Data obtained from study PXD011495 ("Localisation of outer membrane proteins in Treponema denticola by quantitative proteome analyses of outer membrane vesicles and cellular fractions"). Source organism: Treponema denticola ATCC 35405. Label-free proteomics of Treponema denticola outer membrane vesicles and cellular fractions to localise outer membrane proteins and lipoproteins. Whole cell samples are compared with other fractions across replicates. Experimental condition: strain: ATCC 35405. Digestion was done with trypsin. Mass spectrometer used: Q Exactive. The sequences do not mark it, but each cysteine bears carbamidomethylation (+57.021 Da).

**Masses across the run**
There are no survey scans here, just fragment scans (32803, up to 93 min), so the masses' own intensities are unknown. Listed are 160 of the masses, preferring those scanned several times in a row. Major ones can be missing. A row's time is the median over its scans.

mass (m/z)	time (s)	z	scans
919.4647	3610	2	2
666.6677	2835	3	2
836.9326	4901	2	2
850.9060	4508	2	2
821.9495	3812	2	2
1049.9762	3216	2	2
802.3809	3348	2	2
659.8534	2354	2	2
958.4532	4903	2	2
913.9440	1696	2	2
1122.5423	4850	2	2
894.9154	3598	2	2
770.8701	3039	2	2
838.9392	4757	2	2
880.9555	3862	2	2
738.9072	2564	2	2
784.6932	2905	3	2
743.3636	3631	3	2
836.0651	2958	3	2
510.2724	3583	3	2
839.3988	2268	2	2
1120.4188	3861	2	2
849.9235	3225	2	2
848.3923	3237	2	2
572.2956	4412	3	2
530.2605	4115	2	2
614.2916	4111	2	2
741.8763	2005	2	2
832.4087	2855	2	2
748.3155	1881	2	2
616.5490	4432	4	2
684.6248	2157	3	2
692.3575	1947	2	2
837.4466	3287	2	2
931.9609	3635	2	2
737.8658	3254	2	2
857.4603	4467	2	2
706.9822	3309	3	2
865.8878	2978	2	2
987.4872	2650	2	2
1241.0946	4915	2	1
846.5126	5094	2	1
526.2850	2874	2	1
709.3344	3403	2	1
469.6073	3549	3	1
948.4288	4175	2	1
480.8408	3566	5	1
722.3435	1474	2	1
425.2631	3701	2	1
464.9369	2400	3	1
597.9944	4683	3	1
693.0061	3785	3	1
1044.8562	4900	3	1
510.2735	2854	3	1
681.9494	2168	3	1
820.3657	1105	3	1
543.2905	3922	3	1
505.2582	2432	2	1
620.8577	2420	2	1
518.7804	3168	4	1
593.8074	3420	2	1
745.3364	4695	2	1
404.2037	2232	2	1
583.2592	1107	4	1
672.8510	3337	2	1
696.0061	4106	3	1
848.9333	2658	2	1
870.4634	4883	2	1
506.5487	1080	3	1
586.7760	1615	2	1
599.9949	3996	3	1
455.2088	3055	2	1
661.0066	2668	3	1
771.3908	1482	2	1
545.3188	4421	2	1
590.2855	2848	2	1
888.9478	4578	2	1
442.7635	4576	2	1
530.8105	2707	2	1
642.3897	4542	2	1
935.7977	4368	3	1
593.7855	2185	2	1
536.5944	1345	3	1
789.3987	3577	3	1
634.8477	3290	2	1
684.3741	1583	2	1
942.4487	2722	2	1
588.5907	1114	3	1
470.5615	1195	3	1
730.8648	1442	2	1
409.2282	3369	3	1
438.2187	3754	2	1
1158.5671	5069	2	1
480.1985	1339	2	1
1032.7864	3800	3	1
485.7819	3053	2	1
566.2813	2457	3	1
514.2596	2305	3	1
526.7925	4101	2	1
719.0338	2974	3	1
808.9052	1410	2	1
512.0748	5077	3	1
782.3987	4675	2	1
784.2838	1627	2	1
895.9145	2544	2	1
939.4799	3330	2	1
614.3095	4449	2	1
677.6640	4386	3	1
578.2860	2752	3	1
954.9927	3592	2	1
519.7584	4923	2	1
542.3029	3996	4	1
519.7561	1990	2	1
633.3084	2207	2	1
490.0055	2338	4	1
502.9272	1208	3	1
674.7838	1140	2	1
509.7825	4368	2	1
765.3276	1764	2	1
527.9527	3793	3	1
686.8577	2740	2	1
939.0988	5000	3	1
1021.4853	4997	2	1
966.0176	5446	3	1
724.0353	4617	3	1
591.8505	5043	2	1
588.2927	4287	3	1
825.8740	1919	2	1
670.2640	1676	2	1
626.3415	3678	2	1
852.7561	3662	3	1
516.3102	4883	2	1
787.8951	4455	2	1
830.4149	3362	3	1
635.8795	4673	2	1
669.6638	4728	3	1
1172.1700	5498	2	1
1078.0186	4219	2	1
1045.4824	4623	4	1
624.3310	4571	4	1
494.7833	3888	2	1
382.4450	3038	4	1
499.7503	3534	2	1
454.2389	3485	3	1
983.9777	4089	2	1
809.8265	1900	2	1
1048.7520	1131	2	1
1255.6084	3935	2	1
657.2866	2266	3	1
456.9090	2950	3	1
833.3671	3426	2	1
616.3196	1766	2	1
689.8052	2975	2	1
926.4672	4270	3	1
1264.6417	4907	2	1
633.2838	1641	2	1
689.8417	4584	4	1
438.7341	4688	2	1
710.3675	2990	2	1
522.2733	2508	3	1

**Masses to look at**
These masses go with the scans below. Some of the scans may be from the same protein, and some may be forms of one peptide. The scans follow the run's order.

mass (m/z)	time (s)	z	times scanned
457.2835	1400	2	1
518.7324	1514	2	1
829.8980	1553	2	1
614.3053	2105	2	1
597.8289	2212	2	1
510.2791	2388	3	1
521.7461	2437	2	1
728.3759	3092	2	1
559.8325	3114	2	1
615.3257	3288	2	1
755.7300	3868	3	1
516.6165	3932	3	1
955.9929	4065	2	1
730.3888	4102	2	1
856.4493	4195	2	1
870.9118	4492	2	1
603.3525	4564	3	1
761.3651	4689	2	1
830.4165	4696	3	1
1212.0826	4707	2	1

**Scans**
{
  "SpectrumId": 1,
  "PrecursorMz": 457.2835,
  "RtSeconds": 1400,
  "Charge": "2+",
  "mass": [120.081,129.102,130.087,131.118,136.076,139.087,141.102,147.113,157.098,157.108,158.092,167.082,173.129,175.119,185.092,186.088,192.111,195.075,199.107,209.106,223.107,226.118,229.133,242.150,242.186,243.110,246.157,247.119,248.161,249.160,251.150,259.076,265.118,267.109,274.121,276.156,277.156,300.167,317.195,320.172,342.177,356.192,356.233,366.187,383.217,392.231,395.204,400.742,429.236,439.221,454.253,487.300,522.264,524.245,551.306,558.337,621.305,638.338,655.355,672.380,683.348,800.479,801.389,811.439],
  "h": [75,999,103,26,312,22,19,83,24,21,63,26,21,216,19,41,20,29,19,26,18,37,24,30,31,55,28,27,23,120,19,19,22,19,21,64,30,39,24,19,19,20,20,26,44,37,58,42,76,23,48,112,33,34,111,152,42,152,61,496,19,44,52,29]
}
Annotated peaks:
  175.119 y1 +R
  246.157 y2 +A
  317.195 y3 +A
  487.300 y5 +GL
  558.337 y6 +A
  672.380 y7 +N
  800.479 y8 +K
  400.742 y8^2
  242.186 b2 +IK
  356.233 b3 +N
  157.108 y1-H2O
  158.092 y1-NH3
  229.133 y2-NH3
  300.167 y3-NH3
  655.355 y7-NH3
  392.231 y8-NH3^2
  242.150 int. AGL
  243.110 int. NAG
  356.192 int. NAGL
Potential peptides:
- IKNAGLAAR (0.99)
From: Dihydroorotate dehydrogenase/oxidoreductase, FAD-binding (TDE_0982, Q73P17)

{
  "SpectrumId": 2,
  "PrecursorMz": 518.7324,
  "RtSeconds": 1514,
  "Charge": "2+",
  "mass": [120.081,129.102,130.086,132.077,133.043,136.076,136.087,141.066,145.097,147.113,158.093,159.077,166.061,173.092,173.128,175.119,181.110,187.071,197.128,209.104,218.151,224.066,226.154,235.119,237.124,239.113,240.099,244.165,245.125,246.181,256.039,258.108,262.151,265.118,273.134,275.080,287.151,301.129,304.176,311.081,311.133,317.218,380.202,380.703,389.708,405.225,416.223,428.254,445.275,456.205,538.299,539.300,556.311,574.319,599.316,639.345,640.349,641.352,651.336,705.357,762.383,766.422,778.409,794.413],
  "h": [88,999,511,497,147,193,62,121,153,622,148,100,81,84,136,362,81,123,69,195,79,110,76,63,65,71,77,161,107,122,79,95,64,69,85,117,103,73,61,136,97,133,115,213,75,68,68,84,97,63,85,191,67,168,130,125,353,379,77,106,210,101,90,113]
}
Annotated peaks:
  147.113 y1 +K
  246.181 y2 +V
  317.218 y3 +A
  445.275 y4 +Q
  574.319 y5 +E
  705.357 y6 +M
  762.383 y7 +G
  275.080 b2 +NC
  129.102 y1-H2O
  130.086 y1-NH3
  428.254 y4-NH3
  556.311 y5-H2O
  133.043 imm(C(cam))
Potential peptides:
- NCGMEQAVK (0.99)
From: Dihydroorotate dehydrogenase/oxidoreductase, FAD-binding (TDE_0982, Q73P17)

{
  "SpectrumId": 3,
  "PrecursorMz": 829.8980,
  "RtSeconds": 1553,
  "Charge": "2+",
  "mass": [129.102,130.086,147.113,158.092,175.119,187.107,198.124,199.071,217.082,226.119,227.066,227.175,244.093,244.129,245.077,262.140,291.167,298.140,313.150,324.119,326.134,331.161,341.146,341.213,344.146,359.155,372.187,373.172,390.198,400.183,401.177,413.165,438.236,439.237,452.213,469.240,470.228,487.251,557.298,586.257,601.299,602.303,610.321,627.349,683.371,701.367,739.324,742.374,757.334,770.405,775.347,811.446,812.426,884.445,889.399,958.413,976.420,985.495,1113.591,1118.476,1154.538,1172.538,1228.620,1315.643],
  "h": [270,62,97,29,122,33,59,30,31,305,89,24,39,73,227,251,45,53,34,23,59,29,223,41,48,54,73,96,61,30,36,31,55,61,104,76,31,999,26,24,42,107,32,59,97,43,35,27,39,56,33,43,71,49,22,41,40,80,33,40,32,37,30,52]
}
Annotated peaks:
  147.113 y1 +K
  262.140 y2 +D
  390.198 y3 +Q
  487.251 y4 +P
  683.371 y6 +PV
  770.405 y7 +S
  884.445 y8 +N
  985.495 y9 +T
  1113.591 y10 +K
  557.298 y10^2
  1228.620 y11 +D
  1315.643 y12 +S
  245.077 b2 +ED
  344.146 b3 +V
  775.347 b7
  976.420 b9 +NS
  1172.538 b11 +PV
  129.102 y1-H2O
  130.086 y1-NH3
  244.129 y2-H2O
  372.187 y3-H2O
  373.172 y3-NH3
  469.240 y4-H2O
  470.228 y4-NH3
  227.066 b2-H2O
  326.134 b3-H2O
  413.165 b4-H2O
  757.334 b7-H2O
  958.413 b9-H2O
  1154.538 b11-H2O
  217.082 a2
  187.107 int. VS
  198.124 int. PQ-CO
  226.119 int. PQ
  244.093 int. QD
  313.150 int. SDK-H2O
  331.161 int. SDK
  341.146 int. PQD
  400.183 int. TNSP
Potential peptides:
- EDVSDKTNSPVPQDK (0.99)
From: Uncharacterized protein (TDE_2595, Q73JI0)

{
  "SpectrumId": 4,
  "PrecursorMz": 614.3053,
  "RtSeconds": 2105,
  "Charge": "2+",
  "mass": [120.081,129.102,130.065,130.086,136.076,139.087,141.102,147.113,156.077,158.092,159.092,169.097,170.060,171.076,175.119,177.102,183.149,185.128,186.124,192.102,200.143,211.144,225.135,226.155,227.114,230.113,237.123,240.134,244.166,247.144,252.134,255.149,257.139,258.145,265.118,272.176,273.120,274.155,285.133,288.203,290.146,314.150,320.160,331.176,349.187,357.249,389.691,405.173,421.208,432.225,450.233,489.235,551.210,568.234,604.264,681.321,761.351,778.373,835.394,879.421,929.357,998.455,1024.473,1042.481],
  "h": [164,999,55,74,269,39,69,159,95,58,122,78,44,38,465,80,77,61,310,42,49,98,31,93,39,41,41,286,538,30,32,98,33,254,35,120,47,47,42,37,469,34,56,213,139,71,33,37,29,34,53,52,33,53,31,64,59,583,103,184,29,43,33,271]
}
Annotated peaks:
  175.119 y1 +R
  290.146 y2 +D
  405.173 y3 +D
  568.234 y4 +Y
  681.321 y5 +L
  778.373 y6 +P
  389.691 y6^2
  879.421 y7 +T
  1042.481 y8 +Y
  186.124 b2 +GK
  349.187 b3 +Y
  450.233 b4 +T
  158.092 y1-NH3
  273.120 y2-NH3
  551.210 y4-NH3
  761.351 y6-NH3
  1024.473 y8-H2O
  169.097 b2-NH3
  331.176 b3-H2O
  432.225 b4-H2O
  183.149 int. PL-CO
  211.144 int. PL
  237.123 int. YT-CO
  265.118 int. YT
  489.235 int. PLYD
  604.264 int. PLYDD
  136.076 imm(Y)
Potential peptides:
- GKYTPLYDDR (0.99)
From: Uncharacterized protein (TDE_2595, Q73JI0)

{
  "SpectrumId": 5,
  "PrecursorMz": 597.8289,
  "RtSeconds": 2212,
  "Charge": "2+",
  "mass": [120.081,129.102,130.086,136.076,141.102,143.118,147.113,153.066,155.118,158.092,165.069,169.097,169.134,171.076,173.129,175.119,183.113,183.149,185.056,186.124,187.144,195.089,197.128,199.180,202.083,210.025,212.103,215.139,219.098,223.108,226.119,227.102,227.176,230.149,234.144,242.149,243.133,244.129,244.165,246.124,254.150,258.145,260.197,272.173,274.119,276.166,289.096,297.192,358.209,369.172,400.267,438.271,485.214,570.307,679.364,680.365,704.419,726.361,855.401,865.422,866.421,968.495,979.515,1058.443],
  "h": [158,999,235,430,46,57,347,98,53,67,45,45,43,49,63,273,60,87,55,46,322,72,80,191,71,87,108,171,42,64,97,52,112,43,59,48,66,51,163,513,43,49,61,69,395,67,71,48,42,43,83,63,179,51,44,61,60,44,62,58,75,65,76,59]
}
Annotated peaks:
  147.113 y1 +K
  438.271 y3 +YK
  726.361 y6 +CGA
  855.401 y7 +E
  968.495 y8 +I
  227.176 b2 +IL
  129.102 y1-H2O
  130.086 y1-NH3
  199.180 a2
  289.096 int. CGA
  136.076 imm(Y)
Potential peptides:
- ILIECGAYKK (0.70)
From: Dihydroorotate dehydrogenase/oxidoreductase, FAD-binding (TDE_0982, Q73P17), if the peptide is right

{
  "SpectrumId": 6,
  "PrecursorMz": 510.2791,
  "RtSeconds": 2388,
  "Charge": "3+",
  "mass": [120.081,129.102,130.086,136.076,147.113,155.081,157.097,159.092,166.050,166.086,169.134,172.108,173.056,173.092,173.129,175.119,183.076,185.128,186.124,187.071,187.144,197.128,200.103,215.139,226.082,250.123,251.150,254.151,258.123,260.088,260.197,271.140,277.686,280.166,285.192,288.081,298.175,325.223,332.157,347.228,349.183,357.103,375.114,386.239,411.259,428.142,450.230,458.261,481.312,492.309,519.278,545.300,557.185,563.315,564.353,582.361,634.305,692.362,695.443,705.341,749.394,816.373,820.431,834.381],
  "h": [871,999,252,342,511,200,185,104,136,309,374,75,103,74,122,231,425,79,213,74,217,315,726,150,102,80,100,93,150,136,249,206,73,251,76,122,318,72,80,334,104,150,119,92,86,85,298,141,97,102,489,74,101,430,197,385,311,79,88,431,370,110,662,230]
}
Annotated peaks:
  147.113 y1 +K
  260.197 y2 +I
  347.228 y3 +S
  519.278 y5 +GD
  634.305 y6 +D
  705.341 y7 +A
  834.381 y8 +E
  157.097 b2 +VG
  285.192 b3 +K
  481.312 b5 +PV
  582.361 b6 +T
  695.443 b7 +I
  130.086 y1-NH3
  816.373 y8-H2O
  564.353 b6-H2O
  129.102 a2
  260.088 int. GDS
  280.166 int. PVT-H2O
  288.081 int. DGD
  298.175 int. PVT
  325.223 int. KPV
  375.114 int. DGDS
  411.259 int. PVTI
Potential peptides:
- VGKPVTIEADGDSIK (0.99)
From: Uncharacterized protein (TDE_2595, Q73JI0)

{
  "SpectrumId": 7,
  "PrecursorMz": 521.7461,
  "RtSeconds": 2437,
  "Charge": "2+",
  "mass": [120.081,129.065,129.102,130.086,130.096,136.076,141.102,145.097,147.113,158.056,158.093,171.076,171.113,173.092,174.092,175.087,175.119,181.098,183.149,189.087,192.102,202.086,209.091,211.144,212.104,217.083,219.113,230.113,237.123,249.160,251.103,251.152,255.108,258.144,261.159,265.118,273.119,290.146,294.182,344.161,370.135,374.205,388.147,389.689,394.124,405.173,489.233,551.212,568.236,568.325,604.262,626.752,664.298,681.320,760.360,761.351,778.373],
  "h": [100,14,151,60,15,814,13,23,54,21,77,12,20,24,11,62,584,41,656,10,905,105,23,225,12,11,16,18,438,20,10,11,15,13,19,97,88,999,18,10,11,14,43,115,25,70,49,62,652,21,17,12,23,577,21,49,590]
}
Relative to scan 4, this peptide measures about 185.12 Da lighter. Recurring here: that scan's y1, y2, y3, y4, y5, y6 and y6^2. Moved by the same mass: scan 4's b4 to 265.118 (b2 here).
Annotated peaks:
  175.119 y1 +R
  290.146 y2 +D
  405.173 y3 +D
  568.236 y4 +Y
  681.320 y5 +L
  778.373 y6 +P
  389.689 y6^2
  265.118 b2 +YT
  158.093 y1-NH3
  273.119 y2-NH3
  388.147 y3-NH3
  551.212 y4-NH3
  664.298 y5-NH3
  760.360 y6-H2O
  761.351 y6-NH3
  344.161 b3-H2O
  237.123 a2
  183.149 int. PL-CO
  211.144 int. PL
  374.205 int. PLY
  394.124 int. YDD
  489.233 int. PLYD
  604.262 int. PLYDD
  136.076 imm(Y)
Potential peptides:
- YTPLYDDR (0.99)
From: Uncharacterized protein (TDE_2595, Q73JI0)

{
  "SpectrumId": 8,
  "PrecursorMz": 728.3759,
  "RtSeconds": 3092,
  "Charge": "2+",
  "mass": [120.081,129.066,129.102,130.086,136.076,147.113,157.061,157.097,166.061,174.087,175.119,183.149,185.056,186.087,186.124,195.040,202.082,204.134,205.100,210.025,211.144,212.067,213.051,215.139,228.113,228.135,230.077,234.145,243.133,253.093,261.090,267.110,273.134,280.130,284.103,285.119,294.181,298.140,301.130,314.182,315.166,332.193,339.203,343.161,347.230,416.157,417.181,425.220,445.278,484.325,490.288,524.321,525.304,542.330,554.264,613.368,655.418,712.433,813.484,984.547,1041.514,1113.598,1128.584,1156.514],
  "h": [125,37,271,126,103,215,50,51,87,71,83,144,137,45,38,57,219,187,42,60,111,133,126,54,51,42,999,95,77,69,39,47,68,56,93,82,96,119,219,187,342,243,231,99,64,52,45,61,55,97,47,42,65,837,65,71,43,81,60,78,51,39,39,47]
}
Annotated peaks:
  147.113 y1 +K
  204.134 y2 +G
  332.193 y3 +Q
  445.278 y4 +I
  542.330 y5 +P
  655.418 y6 +L
  712.433 y7 +G
  813.484 y8 +T
  984.547 y10 +GN
  1113.598 y11 +E
  230.077 b2 +DN
  343.161 b3 +I
  129.102 y1-H2O
  130.086 y1-NH3
  186.124 y2-H2O
  314.182 y3-H2O
  525.304 y5-NH3
  212.067 b2-H2O
  213.051 b2-NH3
  202.082 a2
  315.166 a3
  183.149 int. LP-CO
  186.087 int. QG
  211.144 int. LP
  215.139 int. IE-CO
  228.135 int. NI
  243.133 int. IE
  339.203 int. PIQ
Potential peptides:
- DNIEGNTGLPIQGK (0.99)
From: Dihydroorotate dehydrogenase/oxidoreductase, FAD-binding (TDE_0982, Q73P17)
Apparently also in the isolation window: YHDSADTIEMFK (2+), giving y2 294.181, b2 301.130, b3 416.157, y3 425.220, y4 554.264, y10 1156.514

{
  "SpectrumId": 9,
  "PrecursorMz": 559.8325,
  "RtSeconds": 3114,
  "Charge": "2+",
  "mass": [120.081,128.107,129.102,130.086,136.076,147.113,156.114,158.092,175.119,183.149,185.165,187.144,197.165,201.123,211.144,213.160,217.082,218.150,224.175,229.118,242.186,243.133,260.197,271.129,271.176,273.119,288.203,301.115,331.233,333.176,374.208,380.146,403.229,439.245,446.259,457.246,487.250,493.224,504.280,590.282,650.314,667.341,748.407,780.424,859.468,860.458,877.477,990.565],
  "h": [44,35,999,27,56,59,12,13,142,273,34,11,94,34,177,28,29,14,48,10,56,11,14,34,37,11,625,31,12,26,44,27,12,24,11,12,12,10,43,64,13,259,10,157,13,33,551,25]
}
Annotated peaks:
  175.119 y1 +R
  288.203 y2 +L
  403.229 y3 +D
  504.280 y4 +T
  667.341 y5 +Y
  780.424 y6 +L
  877.477 y7 +P
  439.245 y7^2
  990.565 y8 +I
  242.186 b2 +KI
  158.092 y1-NH3
  271.176 y2-NH3
  487.250 y4-NH3
  650.314 y5-NH3
  859.468 y7-H2O
  860.458 y7-NH3
  224.175 b2-H2O
  218.150 b4-NH3^2
  183.149 int. IP-CO
  201.123 int. DL-CO
  211.144 int. IP
  217.082 int. TD
  229.118 int. DL
  374.208 int. PLY
  380.146 int. YTD
  590.282 int. PLYTD
  136.076 imm(Y)
Potential peptides:
- KIPLYTDLR (0.99)
From: Uncharacterized protein (TDE_2595, Q73JI0)

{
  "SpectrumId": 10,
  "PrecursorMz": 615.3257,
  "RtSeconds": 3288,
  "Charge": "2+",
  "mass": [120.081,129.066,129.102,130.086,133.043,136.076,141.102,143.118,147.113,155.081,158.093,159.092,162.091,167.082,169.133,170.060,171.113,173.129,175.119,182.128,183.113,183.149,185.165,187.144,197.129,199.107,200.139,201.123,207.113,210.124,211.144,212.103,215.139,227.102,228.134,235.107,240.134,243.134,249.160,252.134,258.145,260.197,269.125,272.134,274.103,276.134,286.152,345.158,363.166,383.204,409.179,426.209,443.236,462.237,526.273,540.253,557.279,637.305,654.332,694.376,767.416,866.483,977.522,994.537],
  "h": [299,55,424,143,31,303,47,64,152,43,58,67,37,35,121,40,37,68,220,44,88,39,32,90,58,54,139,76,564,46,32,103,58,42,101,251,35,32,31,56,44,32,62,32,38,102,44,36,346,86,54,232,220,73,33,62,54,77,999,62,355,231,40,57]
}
Annotated peaks:
  175.119 y1 +R
  443.236 y4 +PGN
  557.279 y5 +N
  654.332 y6 +P
  767.416 y7 +L
  866.483 y8 +V
  994.537 y9 +Q
  235.107 b2 +SF
  363.166 b3 +Q
  462.237 b4 +V
  158.093 y1-NH3
  272.134 y2-NH3
  426.209 y4-NH3
  540.253 y5-NH3
  637.305 y6-NH3
  977.522 y9-NH3
  345.158 b3-H2O
  207.113 a2
  155.081 int. PG
  183.149 int. LP-CO
  200.139 int. QV-CO
  211.144 int. LP
  212.103 int. PN
  228.134 int. QV
  269.125 int. NPG
  276.134 int. FQ
  120.081 imm(F)
Potential peptides:
- SFQVLPNPGNR isolated at M+1 (0.99)
From: Dihydroorotate dehydrogenase/oxidoreductase, FAD-binding (TDE_0982, Q73P17)

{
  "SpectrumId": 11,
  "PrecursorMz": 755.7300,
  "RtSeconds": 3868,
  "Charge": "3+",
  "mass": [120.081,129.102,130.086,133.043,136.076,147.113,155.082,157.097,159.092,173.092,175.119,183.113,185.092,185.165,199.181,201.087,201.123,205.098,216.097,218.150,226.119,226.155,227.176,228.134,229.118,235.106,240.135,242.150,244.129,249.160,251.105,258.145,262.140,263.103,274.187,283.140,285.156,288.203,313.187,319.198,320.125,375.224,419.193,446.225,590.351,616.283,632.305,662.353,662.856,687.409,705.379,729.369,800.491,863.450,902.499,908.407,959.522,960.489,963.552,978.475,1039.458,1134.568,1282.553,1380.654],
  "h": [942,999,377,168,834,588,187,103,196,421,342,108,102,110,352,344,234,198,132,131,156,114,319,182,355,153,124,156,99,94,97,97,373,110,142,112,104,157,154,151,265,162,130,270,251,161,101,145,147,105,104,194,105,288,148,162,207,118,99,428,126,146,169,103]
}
Annotated peaks:
  147.113 y1 +K
  262.140 y2 +D
  375.224 y3 +L
  687.409 y6 +QAL
  800.491 y7 +I
  963.552 y8 +Y
  201.087 b2 +AE
  129.102 y1-H2O
  130.086 y1-NH3
  244.129 y2-H2O
  173.092 a2
  313.187 int. IQA
  136.076 imm(Y)
Potential peptides:
- AEPPKNEKDYQYIQALLDK isolated at M+2 (0.90)
From: Uncharacterized protein (TDE_2595, Q73JI0)

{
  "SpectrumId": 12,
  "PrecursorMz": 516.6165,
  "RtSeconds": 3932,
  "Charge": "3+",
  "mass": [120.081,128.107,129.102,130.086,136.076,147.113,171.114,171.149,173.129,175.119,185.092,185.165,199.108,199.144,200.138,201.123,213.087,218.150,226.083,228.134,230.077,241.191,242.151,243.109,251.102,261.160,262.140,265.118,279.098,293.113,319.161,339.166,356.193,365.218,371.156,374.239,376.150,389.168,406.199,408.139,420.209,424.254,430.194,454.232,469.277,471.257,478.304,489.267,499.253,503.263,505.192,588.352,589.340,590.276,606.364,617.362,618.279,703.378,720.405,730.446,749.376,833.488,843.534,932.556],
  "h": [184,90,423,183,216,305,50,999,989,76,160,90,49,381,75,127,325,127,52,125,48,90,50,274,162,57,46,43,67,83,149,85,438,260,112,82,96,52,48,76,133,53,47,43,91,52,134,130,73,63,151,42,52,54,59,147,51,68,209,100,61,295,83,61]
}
Annotated peaks:
  147.113 y1 +K
  374.239 y3 +NL
  489.267 y4 +D
  617.362 y5 +K
  730.446 y6 +L
  843.534 y7 +L
  201.123 b2 +SL
  129.102 y1-H2O
  130.086 y1-NH3
  471.257 y4-H2O
  173.129 a2
  376.150 int. PDY
  406.199 int. YEL
  408.139 int. DYE
  505.192 int. PDYE
  618.279 int. PDYEL
  136.076 imm(Y)
Potential peptides:
- SLPDYELLKDNLK (0.99)
From: Uncharacterized protein (TDE_2595, Q73JI0)

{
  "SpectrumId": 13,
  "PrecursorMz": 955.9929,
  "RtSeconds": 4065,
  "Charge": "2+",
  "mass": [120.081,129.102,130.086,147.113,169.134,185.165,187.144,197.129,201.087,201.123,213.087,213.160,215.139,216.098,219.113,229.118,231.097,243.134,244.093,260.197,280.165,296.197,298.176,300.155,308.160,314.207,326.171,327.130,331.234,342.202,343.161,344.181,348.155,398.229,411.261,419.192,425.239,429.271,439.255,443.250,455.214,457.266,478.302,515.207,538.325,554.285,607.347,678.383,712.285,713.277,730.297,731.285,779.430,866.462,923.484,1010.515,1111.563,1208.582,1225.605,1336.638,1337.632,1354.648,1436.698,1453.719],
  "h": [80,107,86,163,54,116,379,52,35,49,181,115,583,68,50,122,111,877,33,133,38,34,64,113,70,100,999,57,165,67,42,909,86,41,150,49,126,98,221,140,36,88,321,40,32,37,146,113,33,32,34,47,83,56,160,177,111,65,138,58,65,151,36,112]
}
Annotated peaks:
  147.113 y1 +K
  260.197 y2 +L
  331.234 y3 +A
  478.302 y4 +F
  607.347 y5 +E
  678.383 y6 +A
  779.430 y7 +T
  866.462 y8 +S
  923.484 y9 +G
  1010.515 y10 +S
  1111.563 y11 +T
  1225.605 y12 +N
  1354.648 y13 +E
  1453.719 y14 +V
  243.134 b2 +IE
  344.181 b3 +T
  457.266 b4 +I
  129.102 y1-H2O
  130.086 y1-NH3
  314.207 y3-NH3
  1208.582 y12-NH3
  1336.638 y13-H2O
  1337.632 y13-NH3
  1436.698 y14-NH3
  326.171 b3-H2O
  439.255 b4-H2O
  538.325 b5-H2O
  215.139 a2
  429.271 a4
  185.165 int. IV-CO
  201.087 int. AE
  201.123 int. VE-CO
  213.087 int. ET-H2O
  213.160 int. IV
  216.098 int. NT
  219.113 int. FA
  229.118 int. VE
  231.097 int. ET
  244.093 int. EN
  342.202 int. IVE
  343.161 int. VEN
  348.155 int. AEF
  419.192 int. AEFA
  443.250 int. ETIV
  120.081 imm(F)
Potential peptides:
- IETIVENTSGSTAEFALK isolated at M+1 (0.99)
From: Uncharacterized protein (TDE_2595, Q73JI0)

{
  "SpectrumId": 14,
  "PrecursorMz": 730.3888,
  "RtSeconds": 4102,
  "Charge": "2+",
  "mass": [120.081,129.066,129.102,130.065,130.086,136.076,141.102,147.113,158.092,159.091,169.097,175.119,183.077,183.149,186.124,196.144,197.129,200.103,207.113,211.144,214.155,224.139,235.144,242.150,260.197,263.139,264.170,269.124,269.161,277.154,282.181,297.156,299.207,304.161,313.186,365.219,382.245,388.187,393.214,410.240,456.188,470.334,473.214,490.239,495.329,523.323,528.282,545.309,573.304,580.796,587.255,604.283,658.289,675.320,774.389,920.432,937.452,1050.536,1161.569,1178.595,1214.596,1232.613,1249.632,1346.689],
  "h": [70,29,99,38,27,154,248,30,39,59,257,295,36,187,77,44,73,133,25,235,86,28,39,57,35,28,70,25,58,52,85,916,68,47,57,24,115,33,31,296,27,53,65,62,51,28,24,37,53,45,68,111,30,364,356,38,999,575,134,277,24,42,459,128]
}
Annotated peaks:
  175.119 y1 +R
  304.161 y2 +E
  490.239 y3 +W
  604.283 y4 +N
  675.320 y5 +A
  774.389 y6 +V
  937.452 y7 +Y
  1050.536 y8 +I
  1178.595 y9 +Q
  1249.632 y10 +A
  1346.689 y11 +P
  211.144 b2 +IP
  282.181 b3 +A
  410.240 b4 +Q
  523.323 b5 +I
  158.092 y1-NH3
  473.214 y3-NH3
  587.255 y4-NH3
  658.289 y5-NH3
  920.432 y7-NH3
  1161.569 y9-NH3
  580.796 y9-H2O^2
  1232.613 y10-NH3
  264.170 b3-H2O
  393.214 b4-NH3
  183.149 a2
  382.245 a4
  495.329 a5
  141.102 int. PA-CO
  169.097 int. PA
  200.103 int. AQ
  214.155 int. QI-CO
  235.144 int. YV-CO
  242.150 int. QI
  263.139 int. YV
  277.154 int. IY
  297.156 int. PAQ
  313.186 int. AQI
  573.304 int. PAQIY
  136.076 imm(Y)
  159.091 imm(W)
Potential peptides:
- IPAQIYVANWER (0.99)
From: Uncharacterized protein (TDE_2595, Q73JI0)

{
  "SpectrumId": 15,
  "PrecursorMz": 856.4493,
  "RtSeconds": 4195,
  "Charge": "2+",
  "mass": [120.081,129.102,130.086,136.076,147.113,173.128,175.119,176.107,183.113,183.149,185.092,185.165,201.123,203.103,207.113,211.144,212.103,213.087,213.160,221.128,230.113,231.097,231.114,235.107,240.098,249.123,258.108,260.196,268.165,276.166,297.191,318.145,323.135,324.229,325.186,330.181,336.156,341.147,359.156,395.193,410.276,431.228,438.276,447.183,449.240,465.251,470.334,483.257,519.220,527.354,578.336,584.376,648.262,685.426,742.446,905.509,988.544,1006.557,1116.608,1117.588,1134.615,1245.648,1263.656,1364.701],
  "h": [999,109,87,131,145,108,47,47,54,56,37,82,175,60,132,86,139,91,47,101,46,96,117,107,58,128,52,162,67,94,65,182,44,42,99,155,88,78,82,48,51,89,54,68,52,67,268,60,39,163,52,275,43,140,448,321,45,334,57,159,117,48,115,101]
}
Annotated peaks:
  147.113 y1 +K
  260.196 y2 +L
  470.334 y4 +PL
  527.354 y5 +G
  584.376 y6 +G
  685.426 y7 +T
  742.446 y8 +G
  905.509 y9 +Y
  1006.557 y10 +T
  1134.615 y11 +Q
  1263.656 y12 +E
  1364.701 y13 +T
  201.123 b2 +LS
  449.240 b4 +FT
  129.102 y1-H2O
  130.086 y1-NH3
  988.544 y10-H2O
  1116.608 y11-H2O
  1117.588 y11-NH3
  1245.648 y12-H2O
  183.113 b2-H2O
  330.181 b3-H2O
  431.228 b4-H2O
  173.128 a2
  183.149 int. PL-CO
  203.103 int. TE-CO
  207.113 int. SF-CO
  211.144 int. PL
  212.103 int. GGP
  213.087 int. TE-H2O
  221.128 int. FT-CO
  230.113 int. QT
  231.097 int. TE
  231.114 int. FT-H2O
  235.107 int. SF
  240.098 int. EQ-H2O
  249.123 int. FT
  258.108 int. EQ
  268.165 int. GPL
  318.145 int. SFT-H2O
  324.229 int. PLL
  325.186 int. GGPL
  336.156 int. SFT
  341.147 int. TEQ-H2O
  359.156 int. TEQ
  120.081 imm(F)
  136.076 imm(Y)
Potential peptides:
- LSFTEQTYGTGGPLLK (0.99)
From: Uncharacterized protein (TDE_2595, Q73JI0)

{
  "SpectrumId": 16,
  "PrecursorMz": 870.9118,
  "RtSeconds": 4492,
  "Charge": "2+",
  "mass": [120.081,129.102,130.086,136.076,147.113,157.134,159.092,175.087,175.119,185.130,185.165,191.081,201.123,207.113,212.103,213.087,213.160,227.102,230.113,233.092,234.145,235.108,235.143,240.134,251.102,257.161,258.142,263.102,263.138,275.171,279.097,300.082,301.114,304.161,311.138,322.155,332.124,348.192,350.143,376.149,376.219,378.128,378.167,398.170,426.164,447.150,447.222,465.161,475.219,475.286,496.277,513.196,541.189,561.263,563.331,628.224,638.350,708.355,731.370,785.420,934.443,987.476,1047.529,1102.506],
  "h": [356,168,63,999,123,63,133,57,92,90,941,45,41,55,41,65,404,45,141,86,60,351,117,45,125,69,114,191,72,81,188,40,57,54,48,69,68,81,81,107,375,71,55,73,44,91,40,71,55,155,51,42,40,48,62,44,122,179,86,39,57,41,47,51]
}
Annotated peaks:
  147.113 y1 +K
  275.171 y2 +Q
  475.286 y4 +VT
  638.350 y5 +Y
  785.420 y6 +F
  987.476 y8 +DS
  1102.506 y9 +D
  213.160 b2 +IV
  376.219 b3 +Y
  129.102 y1-H2O
  130.086 y1-NH3
  257.161 y2-H2O
  258.142 y2-NH3
  185.165 a2
  201.123 int. VT
  207.113 int. SF-CO
  212.103 int. TQ-H2O
  230.113 int. TQ
  235.108 int. SF
  235.143 int. VY-CO
  251.102 int. YD-CO
  263.102 int. DF
  263.138 int. VY
  279.097 int. YD
  311.138 int. FY
  378.128 int. DFD
  378.167 int. VYD
  398.170 int. SFY
  426.164 int. YDF
  465.161 int. FDDS
  513.196 int. DSFY
  541.189 int. YDFD
  120.081 imm(F)
  136.076 imm(Y)
Potential peptides:
- IVYDFDDSFYVTQK isolated at M+1 (0.99)
From: Uncharacterized protein (TDE_2595, Q73JI0)

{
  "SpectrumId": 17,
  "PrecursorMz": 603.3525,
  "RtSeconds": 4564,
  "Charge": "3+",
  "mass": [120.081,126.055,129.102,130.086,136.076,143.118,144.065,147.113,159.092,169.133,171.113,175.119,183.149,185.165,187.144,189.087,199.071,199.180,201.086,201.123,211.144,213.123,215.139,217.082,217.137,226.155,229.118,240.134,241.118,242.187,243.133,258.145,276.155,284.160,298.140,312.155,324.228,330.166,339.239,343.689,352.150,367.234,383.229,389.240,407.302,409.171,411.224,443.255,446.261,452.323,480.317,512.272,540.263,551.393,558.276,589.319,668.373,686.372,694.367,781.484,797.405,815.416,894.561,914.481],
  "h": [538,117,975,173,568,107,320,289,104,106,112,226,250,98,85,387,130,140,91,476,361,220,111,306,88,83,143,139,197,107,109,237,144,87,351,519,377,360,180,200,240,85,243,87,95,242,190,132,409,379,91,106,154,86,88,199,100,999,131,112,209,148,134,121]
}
Annotated peaks:
  147.113 y1 +K
  276.155 y2 +E
  389.240 y3 +L
  446.261 y4 +G
  589.319 y5 +E(me)
  686.372 y6 +P
  343.689 y6^2
  815.416 y7 +E
  914.481 y8 +V
  217.082 b2 +DT
  330.166 b3 +I
  443.255 b4 +I
  781.484 b7 +KPL
  894.561 b8 +L
  129.102 y1-H2O
  130.086 y1-NH3
  258.145 y2-H2O
  797.405 y7-H2O
  199.071 b2-H2O
  312.155 b3-H2O
  189.087 a2
  298.140 int. PE(me)G
  324.228 int. PLL
  339.239 int. IKP
  411.224 int. PE(me)GL
  452.323 int. IIKP
  540.263 int. PE(me)GLE
Potential peptides:
- DTIIKPLLVEPE(me)GLEK (0.90)

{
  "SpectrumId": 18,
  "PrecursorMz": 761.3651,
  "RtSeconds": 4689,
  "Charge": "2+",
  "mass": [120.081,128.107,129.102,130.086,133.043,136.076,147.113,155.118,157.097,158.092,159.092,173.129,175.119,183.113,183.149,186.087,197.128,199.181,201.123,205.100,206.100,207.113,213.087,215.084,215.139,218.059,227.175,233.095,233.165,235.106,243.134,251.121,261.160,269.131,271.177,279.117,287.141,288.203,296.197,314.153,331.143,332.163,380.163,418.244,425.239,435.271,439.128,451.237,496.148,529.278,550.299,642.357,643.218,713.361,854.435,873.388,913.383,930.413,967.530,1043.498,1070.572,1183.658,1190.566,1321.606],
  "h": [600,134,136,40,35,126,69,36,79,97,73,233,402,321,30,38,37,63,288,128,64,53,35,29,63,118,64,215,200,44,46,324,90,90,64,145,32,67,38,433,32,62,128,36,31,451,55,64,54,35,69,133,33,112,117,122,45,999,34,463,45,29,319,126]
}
Annotated peaks:
  175.119 y1 +R
  288.203 y2 +L
  435.271 y3 +F
  550.299 y4 +D
  713.361 y5 +Y
  873.388 y6 +C
  930.413 y7 +G
  1043.498 y8 +I
  1190.566 y9 +F
  1321.606 y10 +M
  201.123 b2 +VT
  332.163 b3 +M
  158.092 y1-NH3
  271.177 y2-NH3
  418.244 y3-NH3
  913.383 y7-NH3
  183.113 b2-H2O
  314.153 b3-H2O
  173.129 a2
  205.100 int. TM-CO
  215.084 int. TM-H2O
  218.059 int. GC
  233.095 int. TM
  233.165 int. FI-CO
  251.121 int. MF-CO
  261.160 int. FI
  279.117 int. MF
  331.143 int. IGC
  380.163 int. TMF
  439.128 int. CYD
  496.148 int. GCYD
  120.081 imm(F)
  133.043 imm(C(cam))
  136.076 imm(Y)
Potential peptides:
- VTMFIGCYDFLR (0.99)
From: Uncharacterized protein (TDE_2595, Q73JI0)

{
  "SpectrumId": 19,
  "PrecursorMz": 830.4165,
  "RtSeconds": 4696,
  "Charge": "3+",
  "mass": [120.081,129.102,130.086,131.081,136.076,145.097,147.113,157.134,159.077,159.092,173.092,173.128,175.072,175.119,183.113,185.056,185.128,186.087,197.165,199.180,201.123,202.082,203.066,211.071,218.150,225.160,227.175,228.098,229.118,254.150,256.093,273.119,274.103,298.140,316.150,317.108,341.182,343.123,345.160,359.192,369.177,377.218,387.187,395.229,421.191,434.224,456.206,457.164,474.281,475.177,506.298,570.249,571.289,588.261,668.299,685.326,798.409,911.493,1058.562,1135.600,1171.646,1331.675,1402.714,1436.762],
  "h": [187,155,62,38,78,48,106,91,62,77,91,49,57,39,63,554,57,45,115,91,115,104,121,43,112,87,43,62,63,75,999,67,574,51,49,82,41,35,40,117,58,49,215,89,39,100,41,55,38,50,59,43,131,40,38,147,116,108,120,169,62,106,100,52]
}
Annotated peaks:
  147.113 y1 +K
  218.150 y2 +A
  434.224 y4 +SE
  571.289 y5 +H
  685.326 y6 +N
  798.409 y7 +L
  911.493 y8 +L
  1058.562 y9 +F
  1171.646 y10 +L
  1331.675 y11 +C
  1402.714 y12 +A
  203.066 b2 +DS
  274.103 b3 +A
  387.187 b4 +I
  129.102 y1-H2O
  130.086 y1-NH3
  201.123 y2-NH3
  668.299 y6-NH3
  185.056 b2-H2O
  256.093 b3-H2O
  369.177 b4-H2O
  175.072 a2
  359.192 a4
  131.081 int. SA-CO
  157.134 int. AI-CO
  159.077 int. SA
  185.128 int. AI
  186.087 int. AN
  199.180 int. II-CO
  202.082 int. NS
  227.175 int. II
  229.118 int. DL
  273.119 int. SAN
  298.140 int. SDL-H2O
  316.150 int. SDL
  317.108 int. NSD
  345.160 int. LAC
  421.191 int. CLF
  120.081 imm(F)
Potential peptides:
- DSAIISANSDLACLFLLNHSEAK (0.99)
From: Uncharacterized protein (TDE_2595, Q73JI0)

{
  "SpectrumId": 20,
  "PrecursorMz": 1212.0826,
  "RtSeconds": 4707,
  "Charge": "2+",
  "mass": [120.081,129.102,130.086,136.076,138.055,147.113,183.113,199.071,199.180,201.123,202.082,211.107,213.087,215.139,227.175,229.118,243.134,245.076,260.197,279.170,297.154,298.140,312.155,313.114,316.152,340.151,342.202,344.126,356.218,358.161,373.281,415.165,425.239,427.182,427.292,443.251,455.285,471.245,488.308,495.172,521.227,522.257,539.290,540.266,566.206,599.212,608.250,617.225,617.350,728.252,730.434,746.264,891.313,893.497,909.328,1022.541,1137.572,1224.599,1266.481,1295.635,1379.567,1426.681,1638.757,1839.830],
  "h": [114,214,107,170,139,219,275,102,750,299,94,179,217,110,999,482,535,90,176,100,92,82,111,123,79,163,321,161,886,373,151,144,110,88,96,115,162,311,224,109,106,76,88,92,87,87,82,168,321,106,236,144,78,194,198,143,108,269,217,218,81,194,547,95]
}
Annotated peaks:
  147.113 y1 +K
  260.197 y2 +I
  373.281 y3 +L
  488.308 y4 +D
  617.350 y5 +E
  730.434 y6 +I
  893.497 y7 +Y
  1022.541 y8 +E
  1137.572 y9 +D
  1224.599 y10 +S
  1295.635 y11 +A
  1426.681 y12 +M
  1638.757 y14 +PD
  1839.830 y16 +SN
  227.175 b2 +IL
  356.218 b3 +E
  455.285 b4 +V
  129.102 y1-H2O
  130.086 y1-NH3
  199.180 a2
  427.292 a4
  201.123 int. EV-CO
  202.082 int. SN
  211.107 int. EV-H2O
  213.087 int. PD
  215.139 int. LE-CO
  229.118 int. EV
  243.134 int. LE
  245.076 int. DE
  298.140 int. VES-H2O
  316.152 int. VES
  340.151 int. EVE-H2O
  342.202 int. LEV
  344.126 int. PDM
  358.161 int. EVE
  415.165 int. PDMA
  471.245 int. LEVE
  495.172 int. SDEY
  521.227 int. DEYI
  617.225 int. PDMASD
  136.076 imm(Y)
Potential peptides:
- ILEVESNPDMASDEYIEDLIK (0.99)
From: Uncharacterized protein (TDE_2595, Q73JI0)

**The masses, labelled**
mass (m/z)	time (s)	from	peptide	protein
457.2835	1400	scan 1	IKNAGLAAR	Dihydroorotate dehydrogenase/oxidoreductase, FAD-binding (Q73P17)
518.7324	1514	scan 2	NCGMEQAVK	Dihydroorotate dehydrogenase/oxidoreductase, FAD-binding (Q73P17)
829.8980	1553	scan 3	EDVSDKTNSPVPQDK	Uncharacterized protein (Q73JI0)
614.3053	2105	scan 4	GKYTPLYDDR	Uncharacterized protein (Q73JI0)
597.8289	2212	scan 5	ILIECGAYKK (uncertain)	Dihydroorotate dehydrogenase/oxidoreductase, FAD-binding (Q73P17), if the peptide is right
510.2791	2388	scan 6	VGKPVTIEADGDSIK	Uncharacterized protein (Q73JI0)
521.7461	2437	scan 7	YTPLYDDR	Uncharacterized protein (Q73JI0)
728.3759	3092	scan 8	DNIEGNTGLPIQGK	Dihydroorotate dehydrogenase/oxidoreductase, FAD-binding (Q73P17)
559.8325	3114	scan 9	KIPLYTDLR	Uncharacterized protein (Q73JI0)
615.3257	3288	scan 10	SFQVLPNPGNR isolated at M+1	Dihydroorotate dehydrogenase/oxidoreductase, FAD-binding (Q73P17)
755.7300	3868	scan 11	AEPPKNEKDYQYIQALLDK isolated at M+2	Uncharacterized protein (Q73JI0)
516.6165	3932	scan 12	SLPDYELLKDNLK	Uncharacterized protein (Q73JI0)
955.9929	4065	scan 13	IETIVENTSGSTAEFALK isolated at M+1	Uncharacterized protein (Q73JI0)
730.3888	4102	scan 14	IPAQIYVANWER	Uncharacterized protein (Q73JI0)
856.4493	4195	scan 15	LSFTEQTYGTGGPLLK	Uncharacterized protein (Q73JI0)
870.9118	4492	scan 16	IVYDFDDSFYVTQK isolated at M+1	Uncharacterized protein (Q73JI0)
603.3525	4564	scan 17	DTIIKPLLVEPE(me)GLEK	-
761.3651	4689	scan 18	VTMFIGCYDFLR	Uncharacterized protein (Q73JI0)
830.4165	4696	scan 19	DSAIISANSDLACLFLLNHSEAK	Uncharacterized protein (Q73JI0)
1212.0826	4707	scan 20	ILEVESNPDMASDEYIEDLIK	Uncharacterized protein (Q73JI0)

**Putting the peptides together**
- Scans 1, 2, 8 and 10: 4 peptides of Dihydroorotate dehydrogenase/oxidoreductase, FAD-binding (TDE_0982, Q73P17). These scans cover residues 11-19, 57-67, 87-95 and 499-512 of its 591 residues. Scan 5 may belong here too.
- Scans 3, 4, 6, 7, 9, 11, 12, 13, 14, 15, 16, 18, 19 and 20: 14 peptides of Uncharacterized protein (TDE_2595, Q73JI0). These scans cover residues 23-35, 56-65, 88-150, 162-170, 186-220, 264-275 and 283-337 of its 348 residues.